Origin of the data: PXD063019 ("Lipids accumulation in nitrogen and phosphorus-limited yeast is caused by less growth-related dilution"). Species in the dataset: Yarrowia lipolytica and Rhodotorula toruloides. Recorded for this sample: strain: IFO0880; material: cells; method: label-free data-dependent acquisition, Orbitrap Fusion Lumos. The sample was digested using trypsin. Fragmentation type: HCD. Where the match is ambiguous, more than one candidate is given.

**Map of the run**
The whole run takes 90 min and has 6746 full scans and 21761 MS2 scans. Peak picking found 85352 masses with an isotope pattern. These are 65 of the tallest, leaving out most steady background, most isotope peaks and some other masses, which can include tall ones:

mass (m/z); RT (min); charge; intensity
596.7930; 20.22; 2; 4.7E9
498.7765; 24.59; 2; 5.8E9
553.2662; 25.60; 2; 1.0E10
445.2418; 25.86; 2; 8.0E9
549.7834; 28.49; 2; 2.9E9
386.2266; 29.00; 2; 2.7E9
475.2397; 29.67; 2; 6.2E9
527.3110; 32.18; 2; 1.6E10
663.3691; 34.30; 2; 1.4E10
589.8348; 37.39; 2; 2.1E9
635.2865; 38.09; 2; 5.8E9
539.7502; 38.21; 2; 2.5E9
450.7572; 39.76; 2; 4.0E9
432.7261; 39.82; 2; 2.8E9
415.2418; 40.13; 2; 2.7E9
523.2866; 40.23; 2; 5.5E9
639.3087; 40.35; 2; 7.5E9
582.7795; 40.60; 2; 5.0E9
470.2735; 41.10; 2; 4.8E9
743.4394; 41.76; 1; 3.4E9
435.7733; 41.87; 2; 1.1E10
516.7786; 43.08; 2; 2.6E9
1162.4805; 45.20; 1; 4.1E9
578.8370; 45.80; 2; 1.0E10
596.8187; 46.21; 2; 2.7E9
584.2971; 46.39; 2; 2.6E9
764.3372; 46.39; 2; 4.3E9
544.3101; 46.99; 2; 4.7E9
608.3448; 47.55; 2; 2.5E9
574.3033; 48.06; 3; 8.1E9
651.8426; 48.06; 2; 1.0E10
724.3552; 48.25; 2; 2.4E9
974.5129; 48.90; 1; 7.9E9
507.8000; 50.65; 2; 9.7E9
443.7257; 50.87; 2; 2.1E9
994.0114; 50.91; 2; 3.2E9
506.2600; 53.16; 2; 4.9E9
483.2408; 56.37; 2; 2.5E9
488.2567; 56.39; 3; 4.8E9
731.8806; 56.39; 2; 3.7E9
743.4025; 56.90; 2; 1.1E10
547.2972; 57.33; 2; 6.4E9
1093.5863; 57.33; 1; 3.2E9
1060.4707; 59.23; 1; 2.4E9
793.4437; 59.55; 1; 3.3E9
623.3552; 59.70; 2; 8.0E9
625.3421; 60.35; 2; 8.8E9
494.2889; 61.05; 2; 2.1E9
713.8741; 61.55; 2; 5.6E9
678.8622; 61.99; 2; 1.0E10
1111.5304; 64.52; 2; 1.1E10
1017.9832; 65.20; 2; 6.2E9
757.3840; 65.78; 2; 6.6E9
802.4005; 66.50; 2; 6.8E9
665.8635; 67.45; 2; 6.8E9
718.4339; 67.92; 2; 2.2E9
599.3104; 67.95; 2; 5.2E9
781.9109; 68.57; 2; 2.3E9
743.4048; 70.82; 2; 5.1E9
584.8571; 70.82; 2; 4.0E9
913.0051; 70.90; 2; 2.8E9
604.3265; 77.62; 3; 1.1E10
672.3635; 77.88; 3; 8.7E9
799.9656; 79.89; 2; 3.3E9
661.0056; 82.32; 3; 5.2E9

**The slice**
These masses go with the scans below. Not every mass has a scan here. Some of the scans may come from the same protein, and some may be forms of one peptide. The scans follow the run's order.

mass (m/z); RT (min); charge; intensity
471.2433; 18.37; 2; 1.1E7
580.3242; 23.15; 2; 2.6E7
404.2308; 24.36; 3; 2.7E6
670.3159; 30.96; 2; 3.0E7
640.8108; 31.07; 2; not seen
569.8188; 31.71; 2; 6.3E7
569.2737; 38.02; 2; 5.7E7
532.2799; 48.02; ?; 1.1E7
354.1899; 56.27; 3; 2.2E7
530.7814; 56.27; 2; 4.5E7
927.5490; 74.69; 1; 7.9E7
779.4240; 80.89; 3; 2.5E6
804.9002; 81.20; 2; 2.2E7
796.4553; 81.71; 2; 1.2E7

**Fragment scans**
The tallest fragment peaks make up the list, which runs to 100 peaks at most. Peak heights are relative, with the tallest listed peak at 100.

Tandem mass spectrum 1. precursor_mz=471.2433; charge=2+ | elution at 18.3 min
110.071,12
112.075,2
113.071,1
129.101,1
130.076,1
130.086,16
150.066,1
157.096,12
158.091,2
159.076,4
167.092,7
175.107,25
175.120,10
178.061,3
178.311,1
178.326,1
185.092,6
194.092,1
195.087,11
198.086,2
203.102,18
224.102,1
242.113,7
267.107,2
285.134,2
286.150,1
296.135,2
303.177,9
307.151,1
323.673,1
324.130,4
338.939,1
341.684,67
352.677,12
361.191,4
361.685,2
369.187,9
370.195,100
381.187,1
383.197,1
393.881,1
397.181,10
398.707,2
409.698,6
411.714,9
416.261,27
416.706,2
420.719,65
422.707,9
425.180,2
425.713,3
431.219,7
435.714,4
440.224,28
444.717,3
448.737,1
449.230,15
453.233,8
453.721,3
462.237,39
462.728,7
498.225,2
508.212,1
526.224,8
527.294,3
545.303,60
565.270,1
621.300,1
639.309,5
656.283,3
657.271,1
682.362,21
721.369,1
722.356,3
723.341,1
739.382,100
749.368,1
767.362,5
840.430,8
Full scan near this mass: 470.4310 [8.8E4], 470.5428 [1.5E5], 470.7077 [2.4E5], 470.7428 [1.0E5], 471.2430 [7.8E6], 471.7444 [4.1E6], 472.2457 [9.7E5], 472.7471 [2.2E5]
Matched peaks: 175.120: y1; 303.177: y2; 416.261: y3; 545.303: y4; 159.076: b2; 296.135: b3; 397.181: b4; 526.224: b5; 639.309: b6; 767.362: b7; 158.091: y1-NH3; 286.150: y2-NH3; 527.294: y4-H2O; 508.212: b5-H2O; 621.300: b6-H2O; 369.187: a4; 462.237: precursor-H2O++; 462.728: precursor-NH3++; 110.071: imm(H)
Leading candidate: SAHTELQR
Certainty: highly likely, 85%
Alternative assignments: something unlisted, less likely, 15%

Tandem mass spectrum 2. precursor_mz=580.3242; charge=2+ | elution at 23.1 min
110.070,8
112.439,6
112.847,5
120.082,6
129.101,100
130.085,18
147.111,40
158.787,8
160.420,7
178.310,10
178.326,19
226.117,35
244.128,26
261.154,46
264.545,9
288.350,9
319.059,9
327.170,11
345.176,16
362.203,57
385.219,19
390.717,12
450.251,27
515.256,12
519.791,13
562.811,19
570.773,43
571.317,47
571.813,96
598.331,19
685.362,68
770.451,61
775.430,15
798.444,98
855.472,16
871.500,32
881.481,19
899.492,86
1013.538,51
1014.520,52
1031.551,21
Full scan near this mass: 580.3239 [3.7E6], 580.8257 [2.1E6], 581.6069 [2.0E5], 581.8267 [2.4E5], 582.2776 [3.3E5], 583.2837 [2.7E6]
Matched peaks: 147.111: y1; 261.154: y2; 362.203: y3; 775.430: y8; 385.219: b3; 598.331: b6; 685.362: b7; 798.444: b8; 899.492: b9; 450.251: b9++; 1013.538: b10; 129.101: y1-H2O; 130.085: y1-NH3; 244.128: y2-NH3; 345.176: y3-NH3; 390.717: b8-H2O++; 881.481: b9-H2O; 770.451: a8; 871.500: a9; 571.317: precursor-H2O++; 571.813: precursor-NH3++
Leading candidate: RVEVGGSITNK
Certainty: almost certain, 99%

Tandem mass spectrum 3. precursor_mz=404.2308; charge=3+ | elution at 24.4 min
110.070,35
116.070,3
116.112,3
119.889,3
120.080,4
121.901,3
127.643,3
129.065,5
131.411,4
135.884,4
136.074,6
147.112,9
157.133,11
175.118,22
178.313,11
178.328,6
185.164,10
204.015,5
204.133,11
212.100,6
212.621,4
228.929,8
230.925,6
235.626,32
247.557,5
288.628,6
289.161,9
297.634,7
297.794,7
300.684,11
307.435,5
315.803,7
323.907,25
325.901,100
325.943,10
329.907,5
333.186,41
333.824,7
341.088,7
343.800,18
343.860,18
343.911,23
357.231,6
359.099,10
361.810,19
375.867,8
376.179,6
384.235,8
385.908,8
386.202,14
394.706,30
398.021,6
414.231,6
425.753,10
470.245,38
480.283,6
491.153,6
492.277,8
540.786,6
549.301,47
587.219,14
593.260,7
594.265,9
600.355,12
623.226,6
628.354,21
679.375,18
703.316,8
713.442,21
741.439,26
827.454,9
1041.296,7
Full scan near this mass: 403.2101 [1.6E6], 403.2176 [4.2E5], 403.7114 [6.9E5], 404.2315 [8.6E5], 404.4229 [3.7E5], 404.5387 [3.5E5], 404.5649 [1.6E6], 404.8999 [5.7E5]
Matched peaks: 175.118: y1; 333.186: y3; 470.245: y4; 235.626: y4++; 827.454: y7; 414.231: y7++; 492.277: y8++; 549.301: y9++; 384.235: b3; 628.354: b5; 741.439: b6; 540.786: y9-NH3++; 600.355: a5; 713.442: a6; 110.070: imm(H); 120.080: imm(F)
Leading candidate: INRPFLHASR
Certainty: almost certain, 99%

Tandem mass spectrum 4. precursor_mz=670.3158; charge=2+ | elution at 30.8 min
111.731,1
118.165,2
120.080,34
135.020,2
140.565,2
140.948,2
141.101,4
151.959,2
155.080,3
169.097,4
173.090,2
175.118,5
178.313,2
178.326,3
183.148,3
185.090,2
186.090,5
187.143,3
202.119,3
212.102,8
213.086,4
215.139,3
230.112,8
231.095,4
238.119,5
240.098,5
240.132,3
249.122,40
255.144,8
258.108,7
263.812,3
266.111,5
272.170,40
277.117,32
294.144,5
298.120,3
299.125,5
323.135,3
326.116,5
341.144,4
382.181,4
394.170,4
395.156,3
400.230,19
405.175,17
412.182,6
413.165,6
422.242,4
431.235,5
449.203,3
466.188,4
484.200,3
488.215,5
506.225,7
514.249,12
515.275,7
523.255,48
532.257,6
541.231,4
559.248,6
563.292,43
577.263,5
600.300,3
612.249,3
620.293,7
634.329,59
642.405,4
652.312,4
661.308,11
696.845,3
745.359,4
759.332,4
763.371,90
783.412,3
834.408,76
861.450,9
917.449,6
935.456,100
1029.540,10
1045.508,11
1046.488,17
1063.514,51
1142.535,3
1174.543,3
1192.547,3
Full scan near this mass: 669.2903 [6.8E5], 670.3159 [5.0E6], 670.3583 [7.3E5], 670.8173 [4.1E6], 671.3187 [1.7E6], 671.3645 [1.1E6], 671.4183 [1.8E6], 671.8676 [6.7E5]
Matched peaks: 175.118: y1; 272.170: y2; 400.230: y3; 563.292: y4; 634.329: y5; 763.371: y6; 834.408: y7; 935.456: y8; 1063.514: y9; 532.257: y9++; 1192.547: y10; 277.117: b2; 405.175: b3; 506.225: b4; 577.263: b5; 255.144: y2-NH3; 745.359: y6-H2O; 917.449: y8-H2O; 1045.508: y9-H2O; 1046.488: y9-NH3; 523.255: y9-H2O++; 1174.543: y10-H2O; 488.215: b4-H2O; 559.248: b5-H2O; 759.332: b7-H2O; 249.122: a2; 661.308: precursor-H2O++; 155.080: internal-TA-H2O; 173.090: internal-TA; 202.119: internal-QT-CO; 212.102: internal-QT-H2O; 230.112: internal-QT; 240.098: internal-EQ-H2O; 258.108: internal-EQ; 120.080: imm(F)
Leading candidate: FEQTAEAYQPR
Certainty: almost certain, 99%

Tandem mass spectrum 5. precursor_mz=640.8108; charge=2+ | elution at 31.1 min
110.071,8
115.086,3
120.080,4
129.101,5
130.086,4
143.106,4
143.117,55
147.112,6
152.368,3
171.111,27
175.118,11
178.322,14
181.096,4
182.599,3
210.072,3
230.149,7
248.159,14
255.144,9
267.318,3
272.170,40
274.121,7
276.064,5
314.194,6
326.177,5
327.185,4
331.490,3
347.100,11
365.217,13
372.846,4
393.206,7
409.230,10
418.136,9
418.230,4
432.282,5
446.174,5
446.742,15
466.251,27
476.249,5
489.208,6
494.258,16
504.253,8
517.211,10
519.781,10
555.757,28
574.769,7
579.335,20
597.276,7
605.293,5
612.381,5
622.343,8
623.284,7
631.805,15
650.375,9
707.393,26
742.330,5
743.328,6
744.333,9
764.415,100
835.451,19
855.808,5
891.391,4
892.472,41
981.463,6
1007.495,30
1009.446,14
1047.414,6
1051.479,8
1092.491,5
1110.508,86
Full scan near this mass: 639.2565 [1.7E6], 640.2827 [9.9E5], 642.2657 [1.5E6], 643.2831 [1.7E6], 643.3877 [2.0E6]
Matched peaks: 175.118: y1; 272.170: y2; 409.230: y3; 466.251: y4; 579.335: y5; 650.375: y6; 707.393: y7; 764.415: y8; 835.451: y9; 418.230: y9++; 892.472: y10; 446.742: y10++; 1007.495: y11; 504.253: y11++; 1110.508: y12; 555.757: y12++; 605.293: y13++; 171.111: b2; 274.121: b3; 446.174: b5; 517.211: b6; 1009.446: b12; 255.144: y2-NH3; 1092.491: y12-H2O; 143.117: a2; 489.208: a6; 631.805: precursor-H2O++; 276.064: internal-CDG; 347.100: internal-CDGA; 110.071: imm(H)
Leading candidate: AVCDGAGGALGHPR
Certainty: almost certain, 99%

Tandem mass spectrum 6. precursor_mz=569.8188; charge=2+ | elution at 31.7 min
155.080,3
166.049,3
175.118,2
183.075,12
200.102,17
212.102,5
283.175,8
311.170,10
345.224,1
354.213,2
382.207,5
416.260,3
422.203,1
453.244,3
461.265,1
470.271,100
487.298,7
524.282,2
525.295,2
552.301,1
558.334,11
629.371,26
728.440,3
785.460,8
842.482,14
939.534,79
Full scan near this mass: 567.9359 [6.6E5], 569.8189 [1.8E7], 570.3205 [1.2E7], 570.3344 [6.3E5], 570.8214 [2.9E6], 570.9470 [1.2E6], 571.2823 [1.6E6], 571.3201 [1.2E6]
Matched peaks: 175.118: y1; 345.224: y3; 416.260: y4; 487.298: y5; 558.334: y6; 629.371: y7; 728.440: y8; 785.460: y9; 842.482: y10; 939.534: y11; 470.271: y11++; 200.102: b2; 183.075: b2-NH3; 155.080: internal-PG; 212.102: internal-PGG; 311.170: internal-PGGV; 382.207: internal-PGGVA; 453.244: internal-PGGVAA
Leading candidate: AQPGGVAAAAAVR
Certainty: almost certain, 99%

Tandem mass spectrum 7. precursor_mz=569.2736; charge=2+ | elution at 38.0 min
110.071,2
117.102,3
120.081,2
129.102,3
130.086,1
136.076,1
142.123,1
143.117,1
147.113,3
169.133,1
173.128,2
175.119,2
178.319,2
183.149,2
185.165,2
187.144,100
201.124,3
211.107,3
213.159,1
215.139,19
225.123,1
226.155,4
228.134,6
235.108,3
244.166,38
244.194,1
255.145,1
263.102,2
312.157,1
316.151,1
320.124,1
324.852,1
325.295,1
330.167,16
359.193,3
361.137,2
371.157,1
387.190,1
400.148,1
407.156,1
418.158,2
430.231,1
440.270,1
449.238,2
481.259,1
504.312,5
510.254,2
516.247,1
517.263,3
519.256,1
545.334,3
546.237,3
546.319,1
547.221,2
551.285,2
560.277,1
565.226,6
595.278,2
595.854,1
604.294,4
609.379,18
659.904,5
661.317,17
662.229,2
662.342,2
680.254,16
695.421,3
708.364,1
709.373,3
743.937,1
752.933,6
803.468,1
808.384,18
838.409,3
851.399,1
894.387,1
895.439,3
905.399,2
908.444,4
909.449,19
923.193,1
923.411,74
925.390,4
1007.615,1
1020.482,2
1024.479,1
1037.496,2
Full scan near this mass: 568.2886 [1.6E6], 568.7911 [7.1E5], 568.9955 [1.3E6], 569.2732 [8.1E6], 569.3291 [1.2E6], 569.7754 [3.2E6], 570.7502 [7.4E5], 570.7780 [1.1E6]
Matched peaks: 147.113: y1; 244.166: y2; 359.193: y3; 430.231: y4; 517.263: y5; 604.294: y6; 661.317: y7; 808.384: y8; 923.411: y9; 215.139: b2; 330.167: b3; 894.387: b9; 129.102: y1-H2O; 130.086: y1-NH3; 226.155: y2-H2O; 905.399: y9-H2O; 312.157: b3-H2O; 516.247: b5-H2O; 187.144: a2; 235.108: internal-DF-CO; 263.102: internal-DF; 320.124: internal-DFG; 361.137: internal-SSAD; 371.157: internal-SADP; 407.156: internal-DFGS; 120.081: imm(F)
Leading candidate: TIDFGSSADPK
Certainty: almost certain, 99%

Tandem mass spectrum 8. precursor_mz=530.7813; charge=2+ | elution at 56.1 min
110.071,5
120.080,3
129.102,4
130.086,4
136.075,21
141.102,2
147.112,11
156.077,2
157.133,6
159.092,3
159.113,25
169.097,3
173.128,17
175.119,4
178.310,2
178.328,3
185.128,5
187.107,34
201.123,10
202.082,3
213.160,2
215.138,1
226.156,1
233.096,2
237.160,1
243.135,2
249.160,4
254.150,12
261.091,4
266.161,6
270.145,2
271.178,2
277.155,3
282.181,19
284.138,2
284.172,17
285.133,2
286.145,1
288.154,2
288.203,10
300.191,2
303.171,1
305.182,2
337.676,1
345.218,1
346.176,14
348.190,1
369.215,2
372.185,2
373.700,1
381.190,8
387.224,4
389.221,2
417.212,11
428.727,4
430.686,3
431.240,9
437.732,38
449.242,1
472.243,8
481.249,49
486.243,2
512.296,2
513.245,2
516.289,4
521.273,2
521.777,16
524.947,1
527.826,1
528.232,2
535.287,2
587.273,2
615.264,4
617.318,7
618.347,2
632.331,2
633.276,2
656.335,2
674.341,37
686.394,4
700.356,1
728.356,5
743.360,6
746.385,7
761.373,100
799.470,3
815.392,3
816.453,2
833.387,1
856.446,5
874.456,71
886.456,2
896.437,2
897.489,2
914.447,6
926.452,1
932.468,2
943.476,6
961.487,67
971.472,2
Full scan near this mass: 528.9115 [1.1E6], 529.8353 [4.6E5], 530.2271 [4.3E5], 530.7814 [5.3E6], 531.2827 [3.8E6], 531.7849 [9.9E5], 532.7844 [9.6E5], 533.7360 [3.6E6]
Matched peaks: 147.112: y1; 284.172: y2; 431.240: y3; 617.318: y4; 674.341: y5; 337.676: y5++; 761.373: y6; 381.190: y6++; 874.456: y7; 437.732: y7++; 961.487: y8; 481.249: y8++; 187.107: b2; 300.191: b3; 387.224: b4; 914.447: b8; 129.102: y1-H2O; 130.086: y1-NH3; 266.161: y2-H2O; 743.360: y6-H2O; 372.185: y6-H2O++; 856.446: y7-H2O; 428.727: y7-H2O++; 943.476: y8-H2O; 472.243: y8-H2O++; 169.097: b2-H2O; 282.181: b3-H2O; 369.215: b4-H2O; 896.437: b8-H2O; 159.113: a2; 886.456: a8; 521.777: precursor-H2O++; 173.128: internal-SL-CO; 201.123: internal-SL; 270.145: internal-SLS-H2O; 285.133: internal-FH; 288.154: internal-SLS; 528.232: internal-GWFH; 110.071: imm(H); 120.080: imm(F); 159.092: imm(W)
Leading candidate: VSLSGWFHK
Certainty: almost certain, 99%

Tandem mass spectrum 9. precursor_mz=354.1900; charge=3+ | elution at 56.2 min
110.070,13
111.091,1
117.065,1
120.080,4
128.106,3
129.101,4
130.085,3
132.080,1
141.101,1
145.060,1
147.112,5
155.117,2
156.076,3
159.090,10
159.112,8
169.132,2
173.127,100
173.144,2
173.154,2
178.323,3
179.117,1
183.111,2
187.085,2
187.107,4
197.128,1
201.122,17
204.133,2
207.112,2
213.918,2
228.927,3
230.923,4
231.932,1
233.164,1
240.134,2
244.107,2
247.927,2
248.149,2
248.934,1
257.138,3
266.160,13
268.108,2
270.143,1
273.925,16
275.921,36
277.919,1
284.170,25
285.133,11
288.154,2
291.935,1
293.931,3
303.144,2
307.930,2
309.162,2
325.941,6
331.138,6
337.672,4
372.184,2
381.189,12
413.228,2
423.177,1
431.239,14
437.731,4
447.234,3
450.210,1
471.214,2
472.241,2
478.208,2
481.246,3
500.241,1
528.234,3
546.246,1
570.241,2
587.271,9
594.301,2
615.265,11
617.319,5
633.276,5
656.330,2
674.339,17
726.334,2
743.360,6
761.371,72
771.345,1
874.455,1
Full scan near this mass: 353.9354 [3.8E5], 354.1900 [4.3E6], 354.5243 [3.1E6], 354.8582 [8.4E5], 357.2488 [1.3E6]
The same neutral mass as scan 8, at another charge and at about the same time. Shared peaks include that scan's y4, y5, y5++, y6, y6++, y7, y7++ and y8++.
Matched peaks: 147.112: y1; 284.170: y2; 431.239: y3; 617.319: y4; 309.162: y4++; 674.339: y5; 337.672: y5++; 761.371: y6; 381.189: y6++; 874.455: y7; 437.731: y7++; 481.246: y8++; 187.107: b2; 129.101: y1-H2O; 130.085: y1-NH3; 266.160: y2-H2O; 413.228: y3-H2O; 743.360: y6-H2O; 372.184: y6-H2O++; 472.241: y8-H2O++; 159.112: a2; 117.065: internal-SG-CO; 145.060: internal-SG; 173.127: internal-SL-CO; 183.111: internal-SL-H2O; 201.122: internal-SL; 244.107: internal-GW; 257.138: internal-FH-CO; 270.143: internal-SLS-H2O; 285.133: internal-FH; 288.154: internal-SLS; 331.138: internal-SGW; 471.214: internal-WFH; 478.208: internal-SGWF; 528.234: internal-GWFH; 110.070: imm(H); 120.080: imm(F); 159.090: imm(W)
Leading candidate: VSLSGWFHK
Certainty: almost certain, 99%

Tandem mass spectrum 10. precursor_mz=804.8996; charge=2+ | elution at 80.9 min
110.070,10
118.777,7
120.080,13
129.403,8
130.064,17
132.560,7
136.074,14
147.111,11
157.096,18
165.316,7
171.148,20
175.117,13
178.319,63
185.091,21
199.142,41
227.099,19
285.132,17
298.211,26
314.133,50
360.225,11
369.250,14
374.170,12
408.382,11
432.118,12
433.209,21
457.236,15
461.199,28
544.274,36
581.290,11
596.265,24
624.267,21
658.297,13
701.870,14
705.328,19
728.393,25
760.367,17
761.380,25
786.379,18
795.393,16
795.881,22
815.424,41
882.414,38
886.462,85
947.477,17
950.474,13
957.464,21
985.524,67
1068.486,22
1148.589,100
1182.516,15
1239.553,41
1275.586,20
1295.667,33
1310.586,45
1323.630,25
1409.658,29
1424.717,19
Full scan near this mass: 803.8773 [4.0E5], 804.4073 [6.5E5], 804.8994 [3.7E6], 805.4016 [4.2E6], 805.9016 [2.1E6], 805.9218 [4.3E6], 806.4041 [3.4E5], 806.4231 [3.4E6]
Matched peaks: 147.111: y1; 457.236: y3; 544.274: y4; 728.393: y6; 815.424: y7; 886.462: y8; 985.524: y9; 1148.589: y10; 1295.667: y11; 1424.717: y12; 761.380: y13++; 185.091: b2; 314.133: b3; 461.199: b4; 624.267: b5; 705.328: b6-H2O; 157.096: a2; 433.209: a4; 596.265: a5; 795.881: precursor-H2O++; 227.099: internal-PE; 374.170: internal-PEF; 120.080: imm(F); 136.074: imm(Y)
Leading candidate: SPEFYVASAISFYK
Certainty: almost certain, 99%

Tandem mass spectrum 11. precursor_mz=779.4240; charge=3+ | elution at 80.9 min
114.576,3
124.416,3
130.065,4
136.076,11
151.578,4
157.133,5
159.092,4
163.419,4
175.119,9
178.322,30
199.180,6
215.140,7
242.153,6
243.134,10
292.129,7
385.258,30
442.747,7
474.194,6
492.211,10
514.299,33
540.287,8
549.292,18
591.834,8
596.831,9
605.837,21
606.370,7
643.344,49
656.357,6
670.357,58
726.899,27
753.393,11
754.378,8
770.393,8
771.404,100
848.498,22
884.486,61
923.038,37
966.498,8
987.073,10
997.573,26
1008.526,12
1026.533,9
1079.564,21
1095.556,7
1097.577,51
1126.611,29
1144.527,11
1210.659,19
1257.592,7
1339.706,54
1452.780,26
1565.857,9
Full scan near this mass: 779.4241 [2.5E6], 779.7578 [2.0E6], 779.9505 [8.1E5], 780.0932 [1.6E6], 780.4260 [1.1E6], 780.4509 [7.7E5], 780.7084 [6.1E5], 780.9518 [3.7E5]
Matched peaks: 175.119: y1; 385.258: y3; 514.299: y4; 643.344: y5; 771.404: y6; 884.486: y7; 442.747: y7++; 997.573: y8; 1126.611: y9; 923.038: y16++; 987.073: y17++; 492.211: b4; 1026.533: b9; 1097.577: b10; 549.292: b10++; 1210.659: b11; 605.837: b11++; 1339.706: b12; 670.357: b12++; 1452.780: b13; 726.899: b13++; 753.393: y6-H2O; 754.378: y6-NH3; 1008.526: b9-H2O; 1079.564: b10-H2O; 540.287: b10-H2O++; 596.831: b11-H2O++; 215.140: internal-IE-CO; 242.153: internal-IQ; 243.134: internal-IE; 292.129: internal-YQ; 606.370: internal-PRPLAA; 136.076: imm(Y)
Leading candidate: EAYQPRPLAAIELIQEEPIR
Certainty: almost certain, 99%

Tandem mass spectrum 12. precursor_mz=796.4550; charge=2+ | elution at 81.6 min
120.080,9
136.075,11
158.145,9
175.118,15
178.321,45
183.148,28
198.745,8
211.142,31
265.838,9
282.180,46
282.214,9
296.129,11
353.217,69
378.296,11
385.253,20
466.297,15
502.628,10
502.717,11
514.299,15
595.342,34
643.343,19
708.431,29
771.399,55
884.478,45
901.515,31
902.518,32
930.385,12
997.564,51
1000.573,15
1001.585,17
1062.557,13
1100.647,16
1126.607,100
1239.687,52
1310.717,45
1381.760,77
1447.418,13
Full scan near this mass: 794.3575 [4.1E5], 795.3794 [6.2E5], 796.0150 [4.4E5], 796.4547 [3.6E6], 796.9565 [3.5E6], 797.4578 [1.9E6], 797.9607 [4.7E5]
Compared with scan 11, this peptide measures about 744.35 Da lighter. Shared peaks include that scan's y1, y3, y4, y5, y6, y7, y8 and y9. Moved by the same mass: scan 11's b9 to 282.180 (b3 here), b10 to 353.217 (b4 here), b11 to 466.297 (b5 here), b12 to 595.342 (b6 here), b13 to 708.431 (b7 here).
Matched peaks: 175.118: y1; 385.253: y3; 514.299: y4; 643.343: y5; 771.399: y6; 884.478: y7; 997.564: y8; 1126.607: y9; 1239.687: y10; 1310.717: y11; 1381.760: y12; 211.142: b2; 282.180: b3; 353.217: b4; 466.297: b5; 595.342: b6; 708.431: b7; 183.148: a2
Leading candidate: PLAAIELIQEEPIR
Certainty: almost certain, 99%

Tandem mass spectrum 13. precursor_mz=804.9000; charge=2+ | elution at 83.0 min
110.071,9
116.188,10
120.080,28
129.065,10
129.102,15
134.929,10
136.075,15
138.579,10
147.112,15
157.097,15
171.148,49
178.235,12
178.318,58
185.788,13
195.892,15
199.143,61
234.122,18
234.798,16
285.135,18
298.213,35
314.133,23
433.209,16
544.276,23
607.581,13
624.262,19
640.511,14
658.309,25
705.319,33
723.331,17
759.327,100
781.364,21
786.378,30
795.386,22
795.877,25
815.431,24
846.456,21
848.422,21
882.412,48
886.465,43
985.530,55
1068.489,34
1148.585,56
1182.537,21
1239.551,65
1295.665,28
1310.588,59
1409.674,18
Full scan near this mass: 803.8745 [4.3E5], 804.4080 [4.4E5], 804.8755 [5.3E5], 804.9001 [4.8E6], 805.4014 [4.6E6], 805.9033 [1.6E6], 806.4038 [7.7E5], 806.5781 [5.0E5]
Same precursor as scan 10, but 2 min later. Shared peaks include that scan's b5, y1, y4, y7, y8, y9, y10 and y11.
Matched peaks: 147.112: y1; 544.276: y4; 815.431: y7; 886.465: y8; 985.530: y9; 1148.585: y10; 1295.665: y11; 314.133: b3; 624.262: b5; 723.331: b6; 129.102: y1-H2O; 705.319: b6-H2O; 157.097: a2; 795.877: precursor-H2O++; 120.080: imm(F); 136.075: imm(Y)
Leading candidate: SPEFYVASAISFYK
Certainty: almost certain, 99%

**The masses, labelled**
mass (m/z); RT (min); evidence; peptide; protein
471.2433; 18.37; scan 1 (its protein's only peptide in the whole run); SAHTELQR; TIP-1 family-domain-containing protein (A0A371C703) (rests on one peptide)
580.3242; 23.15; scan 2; RVEVGGSITNK; uS12 prolyl 3,4-dihydroxylase (A0A2T0ACP0)
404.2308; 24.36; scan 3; INRPFLHASR; Uncharacterized protein (A0A0K3CDB8)
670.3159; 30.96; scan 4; FEQTAEAYQPR; Zinc finger CHCC-type domain-containing protein (A0A2T0AGK6)
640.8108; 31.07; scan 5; AVCDGAGGALGHPR; Zinc finger CHCC-type domain-containing protein (A0A2T0AGK6)
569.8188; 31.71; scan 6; AQPGGVAAAAAVR; Uncharacterized protein (A0A0K3CDB8)
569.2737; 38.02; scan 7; TIDFGSSADPK; Uncharacterized protein (A0A0K3CDB8)
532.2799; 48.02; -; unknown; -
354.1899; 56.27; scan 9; VSLSGWFHK; uS12 prolyl 3,4-dihydroxylase (A0A2T0ACP0)
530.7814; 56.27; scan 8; VSLSGWFHK; uS12 prolyl 3,4-dihydroxylase (A0A2T0ACP0)
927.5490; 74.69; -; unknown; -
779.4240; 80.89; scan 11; EAYQPRPLAAIELIQEEPIR; Zinc finger CHCC-type domain-containing protein (A0A2T0AGK6)
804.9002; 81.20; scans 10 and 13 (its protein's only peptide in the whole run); SPEFYVASAISFYK; RHTO0S09e03114g1_1 (A0A061BBQ2) (rests on one peptide)
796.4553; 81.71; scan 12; PLAAIELIQEEPIR; Zinc finger CHCC-type domain-containing protein (A0A2T0AGK6)

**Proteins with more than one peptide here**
- Scans 2, 8 and 9: 2 peptides of uS12 prolyl 3,4-dihydroxylase (AAT19DRAFT_12793, A0A2T0ACP0). These scans cover residues 248-256 and 368-378 of its 615 residues.
- Scans 3, 6 and 7: 3 peptides of Uncharacterized protein (FGENESH: predicted gene_5.299, A0A0K3CDB8). These scans cover residues 432-441, 556-566 and 969-981 of its 1079 residues.
- Scans 4, 5, 11 and 12: 4 peptides of Zinc finger CHCC-type domain-containing protein (AAT19DRAFT_12543, A0A2T0AGK6). These scans cover residues 25-49 and 56-69 of its 194 residues.